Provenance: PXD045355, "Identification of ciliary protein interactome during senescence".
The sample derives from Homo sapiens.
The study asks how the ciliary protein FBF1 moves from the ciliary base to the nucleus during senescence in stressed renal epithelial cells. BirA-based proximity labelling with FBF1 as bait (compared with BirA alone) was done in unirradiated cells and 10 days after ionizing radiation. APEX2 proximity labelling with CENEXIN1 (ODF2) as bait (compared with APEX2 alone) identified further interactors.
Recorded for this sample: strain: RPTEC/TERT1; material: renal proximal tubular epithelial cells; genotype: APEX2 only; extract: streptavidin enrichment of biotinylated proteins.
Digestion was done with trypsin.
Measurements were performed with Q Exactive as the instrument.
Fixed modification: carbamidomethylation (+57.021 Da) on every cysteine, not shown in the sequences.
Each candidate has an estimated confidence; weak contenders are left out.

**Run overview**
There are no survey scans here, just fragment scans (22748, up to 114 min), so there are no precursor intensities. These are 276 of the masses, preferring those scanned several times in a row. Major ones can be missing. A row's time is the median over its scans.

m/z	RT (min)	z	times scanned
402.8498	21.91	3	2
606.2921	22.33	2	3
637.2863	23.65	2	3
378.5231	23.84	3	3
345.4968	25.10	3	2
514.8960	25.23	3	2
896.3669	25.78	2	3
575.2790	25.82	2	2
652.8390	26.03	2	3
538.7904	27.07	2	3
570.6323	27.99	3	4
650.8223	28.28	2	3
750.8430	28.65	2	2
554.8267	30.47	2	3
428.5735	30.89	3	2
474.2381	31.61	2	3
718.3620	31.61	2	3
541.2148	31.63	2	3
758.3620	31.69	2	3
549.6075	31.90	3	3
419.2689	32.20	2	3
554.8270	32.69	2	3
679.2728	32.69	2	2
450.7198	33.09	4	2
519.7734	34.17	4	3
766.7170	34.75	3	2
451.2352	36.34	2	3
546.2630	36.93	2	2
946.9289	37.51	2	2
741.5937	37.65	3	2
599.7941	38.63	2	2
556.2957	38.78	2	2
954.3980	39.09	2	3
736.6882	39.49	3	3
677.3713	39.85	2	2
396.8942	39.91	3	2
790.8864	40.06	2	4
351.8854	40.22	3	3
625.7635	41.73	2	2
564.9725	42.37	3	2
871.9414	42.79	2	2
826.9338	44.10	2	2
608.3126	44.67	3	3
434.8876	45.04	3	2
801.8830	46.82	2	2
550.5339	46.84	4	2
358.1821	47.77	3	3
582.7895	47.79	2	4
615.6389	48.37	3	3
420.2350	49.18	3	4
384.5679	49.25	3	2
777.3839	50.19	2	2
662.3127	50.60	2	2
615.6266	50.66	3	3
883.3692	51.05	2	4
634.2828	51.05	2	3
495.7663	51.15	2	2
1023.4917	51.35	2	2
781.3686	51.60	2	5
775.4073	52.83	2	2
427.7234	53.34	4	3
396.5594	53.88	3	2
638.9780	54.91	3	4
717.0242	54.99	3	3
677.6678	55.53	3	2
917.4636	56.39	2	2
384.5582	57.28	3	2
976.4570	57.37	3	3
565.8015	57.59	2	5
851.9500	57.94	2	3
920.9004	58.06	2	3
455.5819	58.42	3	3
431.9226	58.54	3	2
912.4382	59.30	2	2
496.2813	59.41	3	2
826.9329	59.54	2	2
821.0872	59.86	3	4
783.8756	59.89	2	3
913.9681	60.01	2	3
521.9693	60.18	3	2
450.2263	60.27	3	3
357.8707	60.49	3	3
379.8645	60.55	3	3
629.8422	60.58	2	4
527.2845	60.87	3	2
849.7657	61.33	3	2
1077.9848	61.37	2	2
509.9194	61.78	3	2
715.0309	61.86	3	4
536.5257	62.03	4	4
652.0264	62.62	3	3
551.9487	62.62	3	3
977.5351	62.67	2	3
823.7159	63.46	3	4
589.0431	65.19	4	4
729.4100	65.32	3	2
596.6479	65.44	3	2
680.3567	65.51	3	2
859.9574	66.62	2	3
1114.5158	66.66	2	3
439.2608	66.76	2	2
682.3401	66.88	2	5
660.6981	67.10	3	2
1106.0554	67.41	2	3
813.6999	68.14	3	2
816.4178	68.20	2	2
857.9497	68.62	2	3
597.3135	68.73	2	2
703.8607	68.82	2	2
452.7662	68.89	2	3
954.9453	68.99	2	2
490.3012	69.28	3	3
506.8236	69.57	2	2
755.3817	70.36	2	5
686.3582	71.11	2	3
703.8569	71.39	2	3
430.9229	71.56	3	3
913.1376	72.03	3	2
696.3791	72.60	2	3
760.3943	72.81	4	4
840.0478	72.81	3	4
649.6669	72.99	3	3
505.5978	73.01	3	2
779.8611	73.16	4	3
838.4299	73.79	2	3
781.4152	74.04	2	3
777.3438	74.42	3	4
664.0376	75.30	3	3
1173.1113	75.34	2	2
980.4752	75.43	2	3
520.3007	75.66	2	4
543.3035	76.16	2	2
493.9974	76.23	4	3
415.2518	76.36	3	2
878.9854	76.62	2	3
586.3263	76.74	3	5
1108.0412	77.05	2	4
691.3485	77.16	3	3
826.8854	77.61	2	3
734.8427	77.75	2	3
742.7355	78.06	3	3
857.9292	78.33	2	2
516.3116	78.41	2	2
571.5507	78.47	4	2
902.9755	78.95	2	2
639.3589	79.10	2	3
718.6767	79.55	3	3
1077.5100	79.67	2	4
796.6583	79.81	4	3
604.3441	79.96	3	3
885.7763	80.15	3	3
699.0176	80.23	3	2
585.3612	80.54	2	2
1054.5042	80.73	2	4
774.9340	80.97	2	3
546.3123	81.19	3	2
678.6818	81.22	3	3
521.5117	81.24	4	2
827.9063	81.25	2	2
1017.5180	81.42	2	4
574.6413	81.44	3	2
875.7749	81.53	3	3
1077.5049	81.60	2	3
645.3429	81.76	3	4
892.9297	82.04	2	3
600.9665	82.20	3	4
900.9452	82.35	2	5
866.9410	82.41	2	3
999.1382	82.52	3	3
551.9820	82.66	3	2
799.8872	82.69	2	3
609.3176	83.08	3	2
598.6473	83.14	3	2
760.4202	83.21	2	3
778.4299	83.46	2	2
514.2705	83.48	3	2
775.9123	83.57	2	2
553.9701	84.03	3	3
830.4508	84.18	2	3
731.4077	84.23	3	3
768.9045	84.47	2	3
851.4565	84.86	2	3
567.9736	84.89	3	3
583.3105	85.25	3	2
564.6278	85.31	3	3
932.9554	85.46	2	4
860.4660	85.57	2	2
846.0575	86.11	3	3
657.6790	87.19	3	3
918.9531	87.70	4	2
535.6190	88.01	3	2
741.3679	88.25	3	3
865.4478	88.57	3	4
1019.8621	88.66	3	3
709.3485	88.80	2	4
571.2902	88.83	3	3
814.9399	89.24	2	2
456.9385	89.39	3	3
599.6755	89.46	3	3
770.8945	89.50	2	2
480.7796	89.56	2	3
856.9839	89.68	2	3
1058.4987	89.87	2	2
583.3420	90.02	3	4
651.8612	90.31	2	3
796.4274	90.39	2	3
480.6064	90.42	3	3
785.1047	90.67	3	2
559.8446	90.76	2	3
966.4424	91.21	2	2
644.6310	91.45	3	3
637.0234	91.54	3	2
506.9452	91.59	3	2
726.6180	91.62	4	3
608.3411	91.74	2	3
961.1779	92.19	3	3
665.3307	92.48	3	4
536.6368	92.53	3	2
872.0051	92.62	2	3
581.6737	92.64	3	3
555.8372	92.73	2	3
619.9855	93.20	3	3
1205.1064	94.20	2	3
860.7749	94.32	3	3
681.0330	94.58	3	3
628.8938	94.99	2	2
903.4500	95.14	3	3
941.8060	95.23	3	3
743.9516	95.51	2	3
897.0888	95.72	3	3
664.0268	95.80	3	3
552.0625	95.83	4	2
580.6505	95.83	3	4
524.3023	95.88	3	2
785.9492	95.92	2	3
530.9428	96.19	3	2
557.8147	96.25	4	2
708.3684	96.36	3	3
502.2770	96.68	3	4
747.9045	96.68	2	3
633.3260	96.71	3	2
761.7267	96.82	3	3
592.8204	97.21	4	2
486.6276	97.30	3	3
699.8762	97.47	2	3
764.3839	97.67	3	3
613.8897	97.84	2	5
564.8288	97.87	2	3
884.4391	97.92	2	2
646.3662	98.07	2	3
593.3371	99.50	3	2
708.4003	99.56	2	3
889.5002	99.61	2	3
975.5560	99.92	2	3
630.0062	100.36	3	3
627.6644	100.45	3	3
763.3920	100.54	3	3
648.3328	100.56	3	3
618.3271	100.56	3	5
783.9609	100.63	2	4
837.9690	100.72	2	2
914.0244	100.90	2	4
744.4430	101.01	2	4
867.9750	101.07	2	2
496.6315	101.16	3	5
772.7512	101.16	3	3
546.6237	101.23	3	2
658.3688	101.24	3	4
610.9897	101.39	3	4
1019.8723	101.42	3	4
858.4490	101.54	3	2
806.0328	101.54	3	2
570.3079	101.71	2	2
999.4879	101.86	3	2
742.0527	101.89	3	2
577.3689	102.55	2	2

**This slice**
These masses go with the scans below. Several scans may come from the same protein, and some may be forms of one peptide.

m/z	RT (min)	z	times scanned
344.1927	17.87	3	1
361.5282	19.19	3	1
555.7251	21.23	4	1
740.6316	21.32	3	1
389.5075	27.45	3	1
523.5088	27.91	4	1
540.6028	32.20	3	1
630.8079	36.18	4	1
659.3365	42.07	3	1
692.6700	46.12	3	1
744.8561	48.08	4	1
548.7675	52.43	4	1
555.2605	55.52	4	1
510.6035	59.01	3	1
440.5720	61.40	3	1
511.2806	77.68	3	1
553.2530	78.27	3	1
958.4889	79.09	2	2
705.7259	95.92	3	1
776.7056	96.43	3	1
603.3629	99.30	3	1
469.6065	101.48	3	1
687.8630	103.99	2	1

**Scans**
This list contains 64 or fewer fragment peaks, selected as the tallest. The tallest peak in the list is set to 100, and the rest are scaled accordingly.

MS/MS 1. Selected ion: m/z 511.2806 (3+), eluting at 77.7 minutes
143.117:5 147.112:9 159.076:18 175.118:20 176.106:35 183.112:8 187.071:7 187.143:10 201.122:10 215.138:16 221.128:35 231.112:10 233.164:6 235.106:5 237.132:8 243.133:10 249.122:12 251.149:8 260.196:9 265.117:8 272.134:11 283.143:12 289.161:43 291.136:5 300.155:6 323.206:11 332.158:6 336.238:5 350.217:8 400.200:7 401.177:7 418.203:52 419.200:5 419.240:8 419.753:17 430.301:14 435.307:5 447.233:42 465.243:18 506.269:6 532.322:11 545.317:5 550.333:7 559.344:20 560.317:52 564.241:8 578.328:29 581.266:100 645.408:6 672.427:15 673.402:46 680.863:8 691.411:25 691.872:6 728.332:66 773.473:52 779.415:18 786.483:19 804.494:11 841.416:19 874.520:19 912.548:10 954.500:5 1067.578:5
Annotation: y(4) (581.266); y(5) (728.332); b(5)-H2O (560.317); y(3) (418.203); b(6)-H2O (673.402); y(2) (289.161); b(4)-H2O (447.233); b(5) (578.328); b(6) (691.411); y(1) (175.118); b(7)-H2O (786.483); y(6) (841.416); b(4) (465.243); b(7) (804.494); y(2)-NH3 (272.134); a(2) (201.122); internal-HL (251.149); internal-VHL (350.217); internal-VH (237.132); y(4)-NH3 (564.241); y(3)-NH3 (401.177); a(5) (550.333); y(8) (1067.578); y(7) (954.500); y(4)(2+) (291.136)
Putative peptide: EVVHLILFYENR 99%
From: MMS19 nucleotide excision repair protein homolog (MMS19, Q96T76)
Probable second peptide in the scan: FTTLEGLLK (2+, m/z 511.30): y(1) (147.112); b(2) (249.122); y(2) (260.196); y(4) (430.301); y(5) (559.344); y(6) (672.427); y(7) (773.473); y(8) (874.520)

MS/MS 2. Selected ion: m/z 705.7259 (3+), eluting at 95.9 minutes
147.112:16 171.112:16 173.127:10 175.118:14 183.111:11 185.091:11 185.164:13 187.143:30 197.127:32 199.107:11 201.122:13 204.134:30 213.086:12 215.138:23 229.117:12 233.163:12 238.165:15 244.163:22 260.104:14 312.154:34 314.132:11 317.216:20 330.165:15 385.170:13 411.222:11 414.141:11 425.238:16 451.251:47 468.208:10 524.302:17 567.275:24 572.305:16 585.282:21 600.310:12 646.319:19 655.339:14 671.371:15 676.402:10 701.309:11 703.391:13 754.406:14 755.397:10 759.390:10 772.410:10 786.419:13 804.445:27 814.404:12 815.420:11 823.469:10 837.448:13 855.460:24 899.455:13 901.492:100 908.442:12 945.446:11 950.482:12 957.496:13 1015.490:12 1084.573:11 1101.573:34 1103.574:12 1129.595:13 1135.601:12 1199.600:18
Annotation: y(9) (901.492); y(9)(2+) (451.251); b(3) (312.154); b(10) (1101.573); b(2) (197.127); internal-TI-CO (187.143); y(2) (204.134); y(8) (804.445); b(8)-H2O (855.460); internal-TI (215.138); internal-PTDATV (585.282); y(3) (317.216); b(5) (524.302); internal-PDVL (425.238); internal-IG (171.112); y(1) (147.112); internal-PDVLF (572.305); internal-TID (330.165); b(6) (671.371); b(7)-H2O (754.406); y(7) (703.391); y(8)-H2O (786.419); y(11) (1129.595); internal-TV (201.122); internal-PTDA (385.170); internal-PD (213.086); internal-ID (229.117); b(4) (411.222); internal-TV-H2O (183.111); internal-PTD (314.132); internal-PT (199.107); internal-PD-CO (185.091); b(7) (772.410); internal-TV-CO (173.127)
Putative peptide: VPDVLFTTIDLPTDATVIGK 99%
From: C2 domain-containing protein 5 (C2CD5, Q86YS7)

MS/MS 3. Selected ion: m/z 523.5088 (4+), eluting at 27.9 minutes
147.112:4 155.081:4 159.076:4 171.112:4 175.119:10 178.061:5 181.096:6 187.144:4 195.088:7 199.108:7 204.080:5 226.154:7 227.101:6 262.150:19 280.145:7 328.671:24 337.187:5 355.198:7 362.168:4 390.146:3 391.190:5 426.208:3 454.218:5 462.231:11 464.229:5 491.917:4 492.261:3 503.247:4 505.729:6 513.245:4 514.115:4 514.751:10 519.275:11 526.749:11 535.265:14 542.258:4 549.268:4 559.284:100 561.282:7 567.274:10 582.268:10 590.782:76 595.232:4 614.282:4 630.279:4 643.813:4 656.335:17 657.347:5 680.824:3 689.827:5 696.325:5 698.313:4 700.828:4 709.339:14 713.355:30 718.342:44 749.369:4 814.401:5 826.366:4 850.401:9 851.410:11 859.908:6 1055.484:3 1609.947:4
Annotation: y(5) (559.284); b(10)(2+) (590.782); b(13)(2+) (718.342); y(7) (713.355); y(6)(2+) (328.671); y(2) (262.150); y(6) (656.335); b(13)-H2O(2+) (709.339); y(4) (462.231); b(9)(2+) (526.749); b(10)-NH3(2+) (582.268); b(5) (567.274); y(1) (175.119); b(2) (226.154); internal-PT (199.108); y(5)(2+) (280.145); b(3) (355.198); internal-PE (227.101); y(16)-H2O(2+) (859.908); internal-PT-H2O (181.096); y(8) (814.401); b(3)-H2O (337.187); b(12)(2+) (689.827); y(7)-NH3 (696.325); y(3) (391.190); internal-GP (155.081); internal-PDAREE (698.313); internal-PT-CO (171.112); y(5)-NH3 (542.258); internal-TG (159.076); b(5)-H2O (549.268); b(12)-H2O(2+) (680.824)
Putative peptide: KPEPDAREEQPTGPPAESR 99%
From: OTU domain-containing protein 7B (OTUD7B, Q6GQQ9)

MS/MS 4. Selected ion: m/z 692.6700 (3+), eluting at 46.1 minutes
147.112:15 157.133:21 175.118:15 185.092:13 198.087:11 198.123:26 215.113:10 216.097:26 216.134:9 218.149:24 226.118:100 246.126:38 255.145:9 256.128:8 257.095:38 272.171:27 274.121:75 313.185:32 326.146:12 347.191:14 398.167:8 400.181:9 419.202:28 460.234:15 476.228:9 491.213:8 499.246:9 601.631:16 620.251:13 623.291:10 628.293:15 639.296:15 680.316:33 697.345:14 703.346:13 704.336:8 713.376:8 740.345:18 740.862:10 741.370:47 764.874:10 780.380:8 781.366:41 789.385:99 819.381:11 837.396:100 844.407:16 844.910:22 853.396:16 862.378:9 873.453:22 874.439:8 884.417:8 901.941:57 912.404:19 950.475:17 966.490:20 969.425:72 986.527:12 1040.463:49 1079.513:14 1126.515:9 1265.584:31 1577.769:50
Annotation: y(7) (837.396); internal-PQ (226.118); y(14)(2+) (789.385); b(2) (274.121); y(16)(2+) (901.941); y(14) (1577.769); a(2) (246.126); internal-PSK (313.185); y(11) (1265.584); y(7)(2+) (419.202); internal-PQ-CO (198.123); y(2) (218.149); y(15)-H2O(2+) isotope (844.910); y(6) (740.345); y(8) (950.475); y(15)-H2O(2+) (844.407); y(16)(3+) (601.631); y(1) (147.112); internal-PSKGEE (628.293); y(5) (639.296); y(9) (1079.513); y(3) (347.191); y(12)(2+) (697.345); internal-PTYEE (620.251); internal-PS (185.092); y(7)-H2O (819.381); y(13)(2+) (740.862); y(4) (476.228); internal-SK (216.134); b(10) (1126.515); b(9)(2+) (499.246); y(14)-H2O(2+) (780.380); internal-PTYE (491.213)
Putative peptide: LCPQPSKGEELPTYEEAK 99%
From: Angiomotin-like protein 2 (AMOTL2, Q9Y2J4)
Probable second peptide in the scan: GASQAGMTGYGMPR (2+, m/z 692.31): y(1) (175.118); b(3) (216.097); y(2) (272.171); y(4) (460.234); y(5) (623.291); y(6) (680.316); y(7) (781.366); y(8) (912.404); y(9) (969.425); y(10) (1040.463)

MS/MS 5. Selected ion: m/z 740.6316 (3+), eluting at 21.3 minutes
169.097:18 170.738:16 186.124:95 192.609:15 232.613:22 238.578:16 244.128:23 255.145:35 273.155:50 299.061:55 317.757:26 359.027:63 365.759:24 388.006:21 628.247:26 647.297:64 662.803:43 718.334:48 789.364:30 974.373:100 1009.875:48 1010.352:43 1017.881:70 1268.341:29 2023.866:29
Annotation: y(17)(2+) (974.373); b(2) (186.124); y(18)(2+) (1017.881); y(6) (647.297); b(3) (273.155); y(7) (718.334); b(3)-H2O (255.145); y(8) (789.364); b(2)-NH3 (169.097)
Putative peptide: GKSPSDCCHNQCAAGCTGPR 90%
From: Epidermal growth factor receptor (EGFR, P00533)

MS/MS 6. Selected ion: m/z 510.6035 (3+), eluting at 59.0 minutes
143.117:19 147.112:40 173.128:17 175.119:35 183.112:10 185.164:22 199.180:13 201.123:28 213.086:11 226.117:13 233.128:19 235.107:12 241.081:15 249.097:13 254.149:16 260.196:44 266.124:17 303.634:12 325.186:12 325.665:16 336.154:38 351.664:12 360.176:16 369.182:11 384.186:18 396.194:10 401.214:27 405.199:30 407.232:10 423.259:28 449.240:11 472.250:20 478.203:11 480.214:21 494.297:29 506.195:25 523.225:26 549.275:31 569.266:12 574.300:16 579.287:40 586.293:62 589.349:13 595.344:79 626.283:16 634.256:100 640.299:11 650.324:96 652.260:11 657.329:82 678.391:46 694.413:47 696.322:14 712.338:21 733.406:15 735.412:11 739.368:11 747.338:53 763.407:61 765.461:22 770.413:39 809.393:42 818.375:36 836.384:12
Annotation: b(5)-H2O (634.256); y(5) (595.344); b(6)-H2O (747.338); y(6) (694.413); y(2) (260.196); y(1) (147.112); internal-TAY (336.154); b(7)-H2O (818.375); y(4) (494.297); y(3) (423.259); internal-EQHQ (523.225); b(4)-H2O (506.195); b(2)-H2O (241.081); b(7) (836.384); b(5) (652.260); internal-TAYL (449.240)
Putative peptide: EEQHQLAVTAYLK 99%
From: Eukaryotic translation initiation factor 3 subunit A (EIF3A, Q14152)

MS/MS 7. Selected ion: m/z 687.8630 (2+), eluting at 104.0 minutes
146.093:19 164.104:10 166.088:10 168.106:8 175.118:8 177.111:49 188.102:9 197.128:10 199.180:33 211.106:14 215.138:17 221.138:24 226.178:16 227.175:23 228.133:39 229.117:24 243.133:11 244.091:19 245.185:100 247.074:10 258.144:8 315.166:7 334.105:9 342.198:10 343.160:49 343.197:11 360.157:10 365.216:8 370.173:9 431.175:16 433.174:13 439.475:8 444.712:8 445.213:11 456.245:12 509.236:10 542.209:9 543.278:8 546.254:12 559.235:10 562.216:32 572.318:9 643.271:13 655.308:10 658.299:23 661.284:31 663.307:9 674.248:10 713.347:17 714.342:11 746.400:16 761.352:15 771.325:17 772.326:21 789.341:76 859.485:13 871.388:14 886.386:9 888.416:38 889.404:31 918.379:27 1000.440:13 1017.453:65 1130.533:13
Annotation: y(2) (245.185); b(7) (789.341); b(9) (1017.453); b(3) (343.160); b(2) (228.133); b(8) (888.416); internal-DL (229.117); b(6) (658.299); y(2)-H2O (227.175); b(7)-NH3 (772.326); internal-QD (244.091); b(7)-H2O (771.325); internal-EI-CO (215.138); internal-DLSD (431.175); a(7) (761.352); b(8)-NH3 (871.388); b(2)-NH3 (211.106); b(9)-NH3 (1000.440); internal-SDMV (433.174); b(10) (1130.533); b(4) (456.245); internal-EI (243.133); internal-VEI (342.198); internal-DM (247.074); internal-MVE (360.157); internal-SDM (334.105); b(5) (543.278); a(3) (315.166)
Putative peptide: VQDLSDMVEILI 99%
From: Angiomotin-like protein 2 (AMOTL2, Q9Y2J4)

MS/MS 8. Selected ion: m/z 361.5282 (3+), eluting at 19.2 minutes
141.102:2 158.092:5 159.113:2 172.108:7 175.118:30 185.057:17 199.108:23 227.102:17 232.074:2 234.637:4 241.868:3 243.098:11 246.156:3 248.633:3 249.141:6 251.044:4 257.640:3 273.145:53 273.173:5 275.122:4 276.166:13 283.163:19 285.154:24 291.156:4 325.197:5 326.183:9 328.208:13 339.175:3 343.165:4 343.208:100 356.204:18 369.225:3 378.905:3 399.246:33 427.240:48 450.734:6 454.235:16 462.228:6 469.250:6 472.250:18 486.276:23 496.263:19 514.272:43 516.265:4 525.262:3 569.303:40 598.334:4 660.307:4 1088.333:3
Annotation: y(3) (343.208); b(5) (427.240); b(6) (514.272); y(5) (569.303); a(5) (399.246); y(1) (175.118); y(5)(2+) (285.154); a(6) (486.276); internal-PE-CO (199.108); b(6)-H2O (496.263); b(4) (356.204); y(4) (472.250); internal-PE (227.102); y(4)-H2O (454.235); a(4) (328.208); y(3)-NH3 (326.183); y(3)(2+) (172.108); y(3)-H2O (325.197); y(1)-NH3 (158.092); y(2) (246.156); b(6)(2+) (257.640); b(4)-NH3 (339.175); b(6)-H2O(2+) (248.633)
Putative peptide: RGAAASPEPAR 99%
From: Matrix-remodeling-associated protein 7 (MXRA7, P84157)

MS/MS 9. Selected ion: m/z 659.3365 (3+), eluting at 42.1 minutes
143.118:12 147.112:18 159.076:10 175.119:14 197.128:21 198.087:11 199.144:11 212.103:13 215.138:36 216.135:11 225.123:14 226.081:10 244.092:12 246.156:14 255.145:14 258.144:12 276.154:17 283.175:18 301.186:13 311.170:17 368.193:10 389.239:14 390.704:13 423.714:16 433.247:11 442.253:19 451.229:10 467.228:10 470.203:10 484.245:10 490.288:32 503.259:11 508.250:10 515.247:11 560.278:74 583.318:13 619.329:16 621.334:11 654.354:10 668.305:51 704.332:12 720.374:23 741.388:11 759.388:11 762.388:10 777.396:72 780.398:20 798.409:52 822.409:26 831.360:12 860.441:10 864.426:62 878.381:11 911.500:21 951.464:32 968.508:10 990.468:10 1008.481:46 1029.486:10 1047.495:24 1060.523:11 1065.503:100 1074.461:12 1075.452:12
Annotation: y(11) (1065.503); y(7) (777.396); y(8) (864.426); b(10) (798.409); y(10) (1008.481); internal-TL (215.138); y(4) (490.288); y(9) (951.464); y(11)-H2O (1047.495); y(6) (720.374); internal-TL-H2O (197.128); b(11) (911.500); b(10)-H2O (780.398); internal-KPG (283.175); y(1) (147.112); internal-PGGV (311.170); y(2) (276.154); y(8)-H2O(2+) (423.714); y(5) (619.329); b(3)-H2O (255.145); y(3) (389.239); b(7) (583.318); b(10)-H2O(2+) (390.704); internal-PGG (212.103); y(2)-H2O (258.144); b(9) (741.388); y(7)-H2O (759.388); internal-SK (216.135); internal-GT (159.076); y(10)-H2O (990.468); b(6)-NH3 (467.228); b(6) (484.245); internal-PGGVG (368.193); b(12) (968.508)
Putative peptide: GSKPGGVGTGLGGSSGTETLEK 99%
From: OTU domain-containing protein 7B (OTUD7B, Q6GQQ9)

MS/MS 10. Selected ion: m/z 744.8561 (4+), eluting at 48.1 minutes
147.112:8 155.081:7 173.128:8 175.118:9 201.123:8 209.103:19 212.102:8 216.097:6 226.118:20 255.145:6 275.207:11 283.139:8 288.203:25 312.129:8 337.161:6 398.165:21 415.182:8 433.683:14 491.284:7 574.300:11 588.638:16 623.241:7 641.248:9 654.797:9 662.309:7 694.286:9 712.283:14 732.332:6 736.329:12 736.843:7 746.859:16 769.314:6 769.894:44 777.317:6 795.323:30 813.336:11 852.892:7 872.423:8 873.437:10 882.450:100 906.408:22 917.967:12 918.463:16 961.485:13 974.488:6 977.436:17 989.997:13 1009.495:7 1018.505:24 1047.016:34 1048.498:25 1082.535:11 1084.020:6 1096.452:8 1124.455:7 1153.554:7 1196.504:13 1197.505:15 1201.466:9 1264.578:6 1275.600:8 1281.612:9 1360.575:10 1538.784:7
Annotation: y(14)(2+) (882.450); y(12)(2+) (769.894); y(19)(2+) (1047.016); b(10)-H2O (795.323); y(18)(2+) (1018.505); internal-PQ (226.118); y(15)(2+) isotope (918.463); y(14)(3+) (588.638); b(9) (712.283); y(17)(2+) (989.997); y(16)(2+) (961.485); y(15)(2+) (917.967); b(10) (813.336); y(2) (275.207); y(20)(2+) (1082.535); y(14)-H2O(2+) (873.437); b(8) (641.248); y(24)-H2O(2+) (1281.612); y(1) (147.112); b(3) (212.102); b(4) (283.139); y(4) (491.284); b(2) (155.081); b(15)-H2O (1124.455); b(8)-H2O (623.241); y(12) (1538.784); y(18)-H2O(2+) (1009.495); a(4) (255.145); internal-GSA (216.097)
Putative peptide: GPGAGGDEATAGGGSAPQPPRLEYYESEKK 98%
From: Insulin receptor substrate 2 (IRS2, Q9Y4H2)

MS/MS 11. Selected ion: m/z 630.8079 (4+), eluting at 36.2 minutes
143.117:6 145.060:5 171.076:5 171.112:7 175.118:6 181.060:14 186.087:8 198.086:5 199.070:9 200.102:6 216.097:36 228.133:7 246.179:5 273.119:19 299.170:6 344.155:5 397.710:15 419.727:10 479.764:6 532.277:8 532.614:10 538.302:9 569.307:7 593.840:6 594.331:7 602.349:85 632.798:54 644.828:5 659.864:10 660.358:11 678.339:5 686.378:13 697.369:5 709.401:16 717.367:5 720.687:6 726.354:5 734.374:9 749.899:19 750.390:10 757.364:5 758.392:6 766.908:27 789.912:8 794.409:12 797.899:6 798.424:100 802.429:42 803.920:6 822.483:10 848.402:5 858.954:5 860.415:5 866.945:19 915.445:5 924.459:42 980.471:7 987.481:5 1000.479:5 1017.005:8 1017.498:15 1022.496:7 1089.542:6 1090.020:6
Annotation: y(10)(2+) (602.349); y(14)(2+) (802.429); y(16)(2+) (924.459); b(2) (216.097); y(13)(2+) (766.908); b(3) (273.119); y(15)(2+) (866.945); y(12)(2+) (709.401); y(18)(2+) isotope (1017.498); y(11)(2+) (659.864); y(7) (822.483); b(2)-NH3 (199.070); y(18)(2+) (1017.005); internal-QG (186.087); y(10)-NH3(2+) (593.840); y(13)-NH3(2+) (758.392); internal-GS (145.060); y(18)(3+) (678.339); b(2)-H2O (198.086); b(4) (344.155); y(20)(3+) (726.354); y(2) (246.179); y(16)-H2O(2+) (915.445)
Putative peptide: SQGAGSGQDEADVDPQRPPRPEVK 99%
From: Doublecortin domain-containing protein 2 (DCDC2, Q9UHG0)

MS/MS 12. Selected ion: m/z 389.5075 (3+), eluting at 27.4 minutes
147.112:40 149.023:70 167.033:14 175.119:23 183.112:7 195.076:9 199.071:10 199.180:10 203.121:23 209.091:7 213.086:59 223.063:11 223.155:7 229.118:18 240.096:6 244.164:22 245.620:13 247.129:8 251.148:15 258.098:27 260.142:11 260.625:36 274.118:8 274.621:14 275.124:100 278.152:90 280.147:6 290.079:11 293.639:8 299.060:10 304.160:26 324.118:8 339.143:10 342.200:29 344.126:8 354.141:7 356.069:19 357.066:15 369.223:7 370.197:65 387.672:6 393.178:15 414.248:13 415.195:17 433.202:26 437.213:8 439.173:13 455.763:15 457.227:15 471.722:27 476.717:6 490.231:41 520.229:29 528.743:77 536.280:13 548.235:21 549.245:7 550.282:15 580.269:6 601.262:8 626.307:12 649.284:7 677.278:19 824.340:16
Annotation: b(2) (275.124); y(2) (278.152); b(3)-H2O (370.197); y(4) (490.231); y(1) (147.112); b(4) (548.235); b(5) (677.278); y(3) (393.178); b(4)(2+) (274.621); y(4)(2+) (245.620); y(2)-H2O (260.142); b(5)(2+) (339.143); internal-PDM (344.126); y(5)-H2O (601.262); a(2) (247.129); a(5) (649.284); b(6)(2+) (387.672)
Putative peptide: HHLCEPDMK 99%
From: MMS19 nucleotide excision repair protein homolog (MMS19, Q96T76)

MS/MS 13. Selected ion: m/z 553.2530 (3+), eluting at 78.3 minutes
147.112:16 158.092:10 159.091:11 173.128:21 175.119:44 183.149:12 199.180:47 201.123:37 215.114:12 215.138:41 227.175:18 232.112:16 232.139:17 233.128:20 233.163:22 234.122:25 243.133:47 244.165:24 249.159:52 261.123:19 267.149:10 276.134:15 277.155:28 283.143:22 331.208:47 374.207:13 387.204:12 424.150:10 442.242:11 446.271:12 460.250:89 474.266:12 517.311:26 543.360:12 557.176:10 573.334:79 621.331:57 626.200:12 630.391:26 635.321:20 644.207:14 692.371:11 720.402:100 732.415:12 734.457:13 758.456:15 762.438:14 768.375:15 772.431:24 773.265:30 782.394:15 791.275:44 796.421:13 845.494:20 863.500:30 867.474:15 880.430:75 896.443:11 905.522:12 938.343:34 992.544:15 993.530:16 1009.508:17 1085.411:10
Annotation: y(6) (720.402); y(4) (460.250); y(5) (573.334); y(3) (331.208); y(1) (175.119); b(7) (791.275); b(8) (938.343); b(7)-H2O (773.265); y(2) (232.139); y(7) (867.474); b(6) (644.207); y(2)-NH3 (215.114); b(6)-H2O (626.200); y(4)-H2O (442.242); y(1)-NH3 (158.092); b(9) (1085.411); b(5) (557.176)
Putative peptide: CGHSDSFFFIEVGR 99%
From: Insulin receptor substrate 2 (IRS2, Q9Y4H2)

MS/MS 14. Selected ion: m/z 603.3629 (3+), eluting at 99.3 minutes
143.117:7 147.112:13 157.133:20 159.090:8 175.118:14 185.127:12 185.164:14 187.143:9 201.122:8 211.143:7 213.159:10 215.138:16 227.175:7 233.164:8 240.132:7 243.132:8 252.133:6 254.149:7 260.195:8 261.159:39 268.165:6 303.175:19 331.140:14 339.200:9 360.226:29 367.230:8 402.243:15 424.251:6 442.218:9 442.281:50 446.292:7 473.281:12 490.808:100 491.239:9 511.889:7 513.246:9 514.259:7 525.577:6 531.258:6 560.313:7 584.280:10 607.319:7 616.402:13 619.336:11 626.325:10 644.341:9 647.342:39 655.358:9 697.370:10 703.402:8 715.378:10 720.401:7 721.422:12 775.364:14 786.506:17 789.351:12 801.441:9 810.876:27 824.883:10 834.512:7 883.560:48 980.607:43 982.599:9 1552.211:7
Annotation: y(10)(2+) (490.808); y(9)(2+) (442.281); y(9) (883.560); y(10) (980.607); a(2) (157.133); y(8) (786.506); y(4)-NH3(2+) (215.138); internal-CVA (331.140); internal-VL-CO (185.164); y(6) (616.402); y(1) (147.112); b(2) (185.127); b(6)-H2O (626.325); b(7)-H2O (697.370); internal-VL (213.159); b(7) (715.378); internal-PGLA (339.200); b(6) (644.341); internal-LS (201.122); b(4)-H2O (367.230); y(2) (260.195); b(3)-H2O (254.149); y(4) (446.292); internal-LP (211.143); internal-PGL (268.165); internal-PPG (252.133)
Putative peptide: ALSLCVALPPGLAVSVLK 99%
From: MMS19 nucleotide excision repair protein homolog (MMS19, Q96T76)

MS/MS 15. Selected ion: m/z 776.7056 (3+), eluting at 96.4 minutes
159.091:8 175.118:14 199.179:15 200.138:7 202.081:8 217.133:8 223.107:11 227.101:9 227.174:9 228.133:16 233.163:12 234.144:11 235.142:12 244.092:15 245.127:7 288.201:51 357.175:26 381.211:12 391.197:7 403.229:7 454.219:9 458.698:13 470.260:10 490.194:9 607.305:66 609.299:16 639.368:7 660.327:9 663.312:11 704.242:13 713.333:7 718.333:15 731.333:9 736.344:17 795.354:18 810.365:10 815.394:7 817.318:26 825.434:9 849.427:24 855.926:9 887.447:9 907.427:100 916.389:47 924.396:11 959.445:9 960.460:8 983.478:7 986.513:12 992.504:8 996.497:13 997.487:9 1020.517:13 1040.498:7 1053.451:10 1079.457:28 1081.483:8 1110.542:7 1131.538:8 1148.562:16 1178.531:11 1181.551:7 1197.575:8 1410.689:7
Annotation: y(5) (607.305); b(3) (357.175); y(7) (849.427); y(6) (736.344); b(2) (244.092); y(6)-H2O (718.333); y(8) (996.497); y(3) (381.211); y(2) (234.144); b(4) (470.260); b(6) (731.333); internal-TCLD (490.194); b(8) (959.445); y(10) (1197.575); b(10) (1131.538); b(6)-H2O (713.333); y(9) (1110.542)
Putative peptide: QDLITCLDTASNFLEPEFSK 99%
From: Discoidin, CUB and LCCL domain-containing protein 2 (DCBLD2, Q96PD2)

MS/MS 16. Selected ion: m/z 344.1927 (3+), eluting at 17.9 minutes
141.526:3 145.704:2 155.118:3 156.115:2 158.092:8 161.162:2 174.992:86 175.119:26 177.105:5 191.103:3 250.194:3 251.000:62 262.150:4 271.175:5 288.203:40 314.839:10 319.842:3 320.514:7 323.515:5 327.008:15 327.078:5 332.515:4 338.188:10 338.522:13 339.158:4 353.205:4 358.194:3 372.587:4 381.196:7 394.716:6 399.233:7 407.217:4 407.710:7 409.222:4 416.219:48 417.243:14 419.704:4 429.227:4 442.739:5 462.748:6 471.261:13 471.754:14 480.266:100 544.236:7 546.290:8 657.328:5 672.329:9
Annotation: y(7)(2+) (480.266); y(6)(2+) (416.219); y(2) (288.203); y(1) (175.119); y(7)-NH3(2+) (471.754); y(3) (417.243); prec-H2O(3+) isotope (338.522); y(7)-H2O(2+) (471.261); prec-H2O(3+) (338.188); y(4) (546.290); y(1)-NH3 (158.092); y(7)(3+) (320.514); internal-REEE (544.236); y(6)-NH3(2+) (407.710); y(3)-H2O (399.233); y(2)-NH3 (271.175); y(6)-H2O(2+) (407.217)
Putative peptide: AKREEELR 99%
From: Eukaryotic translation initiation factor 3 subunit A (EIF3A, Q14152)

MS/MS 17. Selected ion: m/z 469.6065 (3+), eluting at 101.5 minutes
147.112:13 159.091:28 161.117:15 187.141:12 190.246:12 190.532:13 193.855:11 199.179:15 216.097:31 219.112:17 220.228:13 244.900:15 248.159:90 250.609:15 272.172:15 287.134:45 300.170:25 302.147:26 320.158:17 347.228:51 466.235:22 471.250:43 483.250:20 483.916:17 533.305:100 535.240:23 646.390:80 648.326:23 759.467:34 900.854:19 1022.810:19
Annotation: y(4) (533.305); y(2) (248.159); y(5) (646.390); y(3) (347.228); b(3) (287.134); y(6) (759.467); b(2) (216.097); imm. W (159.091); internal-AFT-H2O (302.147); internal-LW (300.170); b(6) (648.326); internal-AF (219.112); internal-AFT (320.158); internal-LW-CO (272.172); y(1) (147.112)
Putative peptide: SQAFTLLLWVTK 99%
From: MMS19 nucleotide excision repair protein homolog (MMS19, Q96T76)

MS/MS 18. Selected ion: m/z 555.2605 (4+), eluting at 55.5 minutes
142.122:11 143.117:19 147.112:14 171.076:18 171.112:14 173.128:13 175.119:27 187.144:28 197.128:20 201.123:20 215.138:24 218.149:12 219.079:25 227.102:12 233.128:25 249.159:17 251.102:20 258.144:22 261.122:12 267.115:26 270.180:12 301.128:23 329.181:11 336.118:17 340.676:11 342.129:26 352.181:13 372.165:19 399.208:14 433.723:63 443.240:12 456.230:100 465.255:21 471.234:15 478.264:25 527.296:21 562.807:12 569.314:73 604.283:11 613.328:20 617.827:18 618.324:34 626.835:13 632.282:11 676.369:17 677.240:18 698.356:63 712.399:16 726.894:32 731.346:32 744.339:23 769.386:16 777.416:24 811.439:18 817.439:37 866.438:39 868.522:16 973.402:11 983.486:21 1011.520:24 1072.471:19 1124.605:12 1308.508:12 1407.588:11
Annotation: y(4) (456.230); y(5) (569.314); y(6) (698.356); b(6) (731.346); y(1) (175.119); internal-PED (342.129); y(13)(2+) (744.339); internal-IGS (258.144); y(9) (983.486); a(2) (143.117); internal-AYH (372.165); b(9) (1072.471); internal-PEDYGD (677.240); y(7) (811.439); internal-DYG (336.118); b(4) (471.234); b(2) (171.112); y(3) (399.208); a(4) (443.240); y(6)-H2O(2+) (340.676); b(12) (1407.588)
Putative peptide: VAYHPYPEDYGDIEIGSHR 99%
From: Insulin receptor substrate 2 (IRS2, Q9Y4H2)

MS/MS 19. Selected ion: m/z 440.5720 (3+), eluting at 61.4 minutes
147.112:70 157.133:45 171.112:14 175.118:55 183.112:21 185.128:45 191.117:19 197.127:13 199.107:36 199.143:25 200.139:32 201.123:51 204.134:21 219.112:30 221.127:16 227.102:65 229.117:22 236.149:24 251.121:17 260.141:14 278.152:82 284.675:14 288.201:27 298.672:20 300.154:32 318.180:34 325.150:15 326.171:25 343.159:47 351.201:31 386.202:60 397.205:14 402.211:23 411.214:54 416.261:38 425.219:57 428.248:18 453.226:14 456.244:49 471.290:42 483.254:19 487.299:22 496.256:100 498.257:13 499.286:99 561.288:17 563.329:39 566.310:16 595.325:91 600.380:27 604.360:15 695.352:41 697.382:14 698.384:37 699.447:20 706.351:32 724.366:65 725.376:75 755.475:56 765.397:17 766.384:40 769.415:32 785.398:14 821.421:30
Annotation: y(4) (496.256); b(5) (499.286); y(5) (595.325); y(2) (278.152); b(7) (725.376); y(1) (147.112); y(6) (724.366); internal-PE (227.102); b(4) (386.202); y(3) (425.219); y(7)(2+) (411.214); internal-EV-CO (201.123); a(5) (471.290); internal-PE-CO (199.107); internal-VAF (318.180); y(6)-H2O (706.351); internal-GEI (300.154); b(2) (200.139); y(7) (821.421); internal-AF (219.112); internal-PEV (326.171); y(7)-H2O(2+) (402.211); internal-EV (229.117); b(2)-NH3 (183.112); b(6)(2+) (298.672); internal-AF-CO (191.117); internal-KGEI (428.248); internal-GEIP (397.205); internal-VA (171.112); y(2)-H2O (260.141); a(7) (697.382)
Putative peptide: AKGEIPEVAFMK 99%
From: Nuclear RNA export factor 1 (NXF1, Q9UBU9)

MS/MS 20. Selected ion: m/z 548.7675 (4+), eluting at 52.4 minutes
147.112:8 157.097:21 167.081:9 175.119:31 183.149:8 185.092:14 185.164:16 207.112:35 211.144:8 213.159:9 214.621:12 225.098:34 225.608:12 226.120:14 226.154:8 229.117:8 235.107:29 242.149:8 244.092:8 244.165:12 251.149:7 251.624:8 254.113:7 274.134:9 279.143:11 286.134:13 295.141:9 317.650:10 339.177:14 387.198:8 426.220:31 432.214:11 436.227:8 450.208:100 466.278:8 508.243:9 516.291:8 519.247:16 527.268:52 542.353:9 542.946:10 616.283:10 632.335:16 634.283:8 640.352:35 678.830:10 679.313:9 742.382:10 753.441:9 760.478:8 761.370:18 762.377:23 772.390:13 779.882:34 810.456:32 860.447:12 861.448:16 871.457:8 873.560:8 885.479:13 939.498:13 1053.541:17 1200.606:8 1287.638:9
Annotation: b(4) (450.208); y(5) (527.268); internal-SF-CO (207.112); y(6) (640.352); y(15)(2+) (779.882); b(2) (225.098); y(8) (810.456); y(4) (426.220); y(1) (175.119); internal-SF (235.107); internal-SP-CO (157.097); y(10) (1053.541); internal-SP (185.092); internal-PQ (226.120); y(9) (939.498); b(4)(2+) (225.608); b(6)(2+) (317.650); b(6)-H2O (616.283); y(13)-H2O(2+) (678.830); internal-SP-H2O (167.081); b(5)(2+) (274.134); y(12) (1287.638); y(7) (753.441); y(11) (1200.606); internal-NE (244.092)
Putative peptide: HSPQPSPSSSFNEGLLTGGHR 99%
From: Angiomotin-like protein 2 (AMOTL2, Q9Y2J4)

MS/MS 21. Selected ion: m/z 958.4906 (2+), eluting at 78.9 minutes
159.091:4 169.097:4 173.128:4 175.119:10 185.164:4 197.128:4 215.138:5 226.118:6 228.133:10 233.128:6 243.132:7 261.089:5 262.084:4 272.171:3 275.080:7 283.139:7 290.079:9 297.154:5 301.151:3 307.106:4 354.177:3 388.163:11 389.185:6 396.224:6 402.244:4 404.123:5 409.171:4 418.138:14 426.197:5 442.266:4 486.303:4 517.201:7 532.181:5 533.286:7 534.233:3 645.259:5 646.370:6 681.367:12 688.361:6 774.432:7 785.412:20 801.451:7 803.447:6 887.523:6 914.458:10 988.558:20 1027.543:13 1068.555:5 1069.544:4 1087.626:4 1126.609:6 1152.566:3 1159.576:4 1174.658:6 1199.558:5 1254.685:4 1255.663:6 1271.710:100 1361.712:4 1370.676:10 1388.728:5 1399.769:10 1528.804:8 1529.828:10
Annotation: y(11) (1271.710); y(8) (988.558); internal-CEQ (418.138); b(3) (388.163); b(2) (228.133); y(1) (175.119); y(12) (1399.769); internal-CE (290.079); y(13) (1528.804); internal-NC (275.080); b(4) (517.201); y(4) (533.286); y(6) (774.432); y(10) (1174.658); y(5) (646.370); internal-QP (226.118); internal-TL (215.138); b(5) (645.259); internal-NCE (404.123); internal-NCEQ (532.181); internal-CE-CO (262.084); y(11)-NH3 (1254.685); y(9) (1087.626); internal-VTLQ (442.266); y(3) (402.244); internal-TL-H2O (197.128)
Putative peptide: LNCEQPSVTLQLMNIR 99%
From: Insulin receptor substrate 2 (IRS2, Q9Y4H2)
Probable second peptide in the scan: IEFGVDEVIEPSDTLPR (2+, m/z 958.49): b(2) (243.132); y(2) (272.171); y(4) (486.303); y(6) (688.361); y(7) (785.412); y(8) (914.458); y(9) (1027.543); y(10) (1126.609); y(12) (1370.676)

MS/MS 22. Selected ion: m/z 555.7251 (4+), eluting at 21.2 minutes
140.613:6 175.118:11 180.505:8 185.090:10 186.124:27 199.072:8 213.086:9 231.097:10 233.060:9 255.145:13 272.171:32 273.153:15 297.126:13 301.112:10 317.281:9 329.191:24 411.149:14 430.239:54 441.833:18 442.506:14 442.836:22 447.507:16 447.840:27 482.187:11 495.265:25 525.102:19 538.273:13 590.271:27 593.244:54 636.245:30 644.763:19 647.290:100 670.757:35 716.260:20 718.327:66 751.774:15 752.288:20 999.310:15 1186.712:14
Same neutral mass as scan 5, in a different charge state and at about the same time. Recurring here: that scan's b(2), b(3), y(6) and y(7).
Annotation: y(6) (647.290); y(7) (718.327); y(4) (430.239); y(2) (272.171); b(11)(2+) (636.245); y(5) (590.271); b(2) (186.124); y(3) (329.191); b(12)(2+) (716.260); b(13)(2+) (751.774); b(3) (273.153); b(3)-H2O (255.145); y(1) (175.118); internal-SP (185.090)
Putative peptide: GKSPSDCCHNQCAAGCTGPR 99%
From: Epidermal growth factor receptor (EGFR, P00533)

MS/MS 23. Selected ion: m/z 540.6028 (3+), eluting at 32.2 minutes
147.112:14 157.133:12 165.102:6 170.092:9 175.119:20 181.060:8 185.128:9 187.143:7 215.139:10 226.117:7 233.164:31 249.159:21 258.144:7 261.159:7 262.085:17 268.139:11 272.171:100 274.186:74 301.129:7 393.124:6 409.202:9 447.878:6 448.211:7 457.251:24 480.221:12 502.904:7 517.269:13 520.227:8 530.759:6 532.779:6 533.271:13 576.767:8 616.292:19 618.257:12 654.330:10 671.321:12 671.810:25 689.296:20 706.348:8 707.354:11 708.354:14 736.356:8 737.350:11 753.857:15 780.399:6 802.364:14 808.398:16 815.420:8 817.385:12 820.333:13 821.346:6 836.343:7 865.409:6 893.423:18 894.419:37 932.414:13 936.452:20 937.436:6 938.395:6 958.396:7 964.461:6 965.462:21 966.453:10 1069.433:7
Annotation: y(2) (274.186); a(2) (233.164); y(11)-NH3(2+) (671.810); y(1) (175.119); b(10)(2+) (616.292); y(12)(2+) (753.857); y(4) (517.269); y(7) (932.414); y(6) (817.385); internal-HQDV (480.221); y(11)-H2O(2+) (671.321); y(5) (654.330); b(8) (966.453); y(6)(2+) (409.202); b(2) (261.159); y(12)(3+) (502.904); y(8)(2+) (530.759)
Putative peptide: IFQGNKDYHQDVR 99%
From: Discoidin, CUB and LCCL domain-containing protein 2 (DCBLD2, Q96PD2)

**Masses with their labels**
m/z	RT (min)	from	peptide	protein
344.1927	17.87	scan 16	AKREEELR	EIF3A
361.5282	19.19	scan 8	RGAAASPEPAR	MXRA7
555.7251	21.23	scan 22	GKSPSDCCHNQCAAGCTGPR	EGFR
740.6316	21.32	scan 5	GKSPSDCCHNQCAAGCTGPR	EGFR
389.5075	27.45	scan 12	HHLCEPDMK	MMS19
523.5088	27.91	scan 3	KPEPDAREEQPTGPPAESR	OTUD7B
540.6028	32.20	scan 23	IFQGNKDYHQDVR	DCBLD2
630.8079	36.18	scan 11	SQGAGSGQDEADVDPQRPPRPEVK	DCDC2
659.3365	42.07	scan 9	GSKPGGVGTGLGGSSGTETLEK	OTUD7B
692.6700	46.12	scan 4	LCPQPSKGEELPTYEEAK	AMOTL2
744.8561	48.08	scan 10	GPGAGGDEATAGGGSAPQPPRLEYYESEKK	IRS2
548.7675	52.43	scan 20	HSPQPSPSSSFNEGLLTGGHR	AMOTL2
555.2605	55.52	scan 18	VAYHPYPEDYGDIEIGSHR	IRS2
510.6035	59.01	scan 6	EEQHQLAVTAYLK	EIF3A
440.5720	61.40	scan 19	AKGEIPEVAFMK	NXF1
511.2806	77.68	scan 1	EVVHLILFYENR	MMS19
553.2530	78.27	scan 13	CGHSDSFFFIEVGR	IRS2
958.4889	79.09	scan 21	LNCEQPSVTLQLMNIR	IRS2
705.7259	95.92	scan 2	VPDVLFTTIDLPTDATVIGK	C2CD5
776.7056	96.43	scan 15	QDLITCLDTASNFLEPEFSK	DCBLD2
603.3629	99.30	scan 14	ALSLCVALPPGLAVSVLK	MMS19
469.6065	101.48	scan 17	SQAFTLLLWVTK	MMS19
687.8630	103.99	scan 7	VQDLSDMVEILI	AMOTL2

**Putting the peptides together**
- Scans 1, 12, 14 and 17: 4 peptides of MMS19 nucleotide excision repair protein homolog (MMS19, Q96T76). These scans cover residues 87-98, 115-132, 358-366 and 796-807 of its 1030 residues.
- Scans 3 and 9: 2 peptides of OTU domain-containing protein 7B (OTUD7B, Q6GQQ9). These scans cover residues 529-550 and 666-684 of its 843 residues.
- Scans 4, 7 and 20: 3 peptides of Angiomotin-like protein 2 (AMOTL2, Q9Y2J4). These scans cover residues 94-111, 601-621 and 768-779 of its 779 residues.
- Scans 6 and 16: 2 peptides of Eukaryotic translation initiation factor 3 subunit A (EIF3A, Q14152). These scans cover residues 547-559 and 835-842 of its 1382 residues.
- Scans 10, 13, 18 and 21: 4 peptides of Insulin receptor substrate 2 (IRS2, Q9Y4H2). These scans cover residues 52-81, 231-246, 248-261 and 623-641 of its 1338 residues.
- Scans 15 and 23: 2 peptides of Discoidin, CUB and LCCL domain-containing protein 2 (DCBLD2, Q96PD2). These scans cover residues 190-209 and 405-417 of its 775 residues.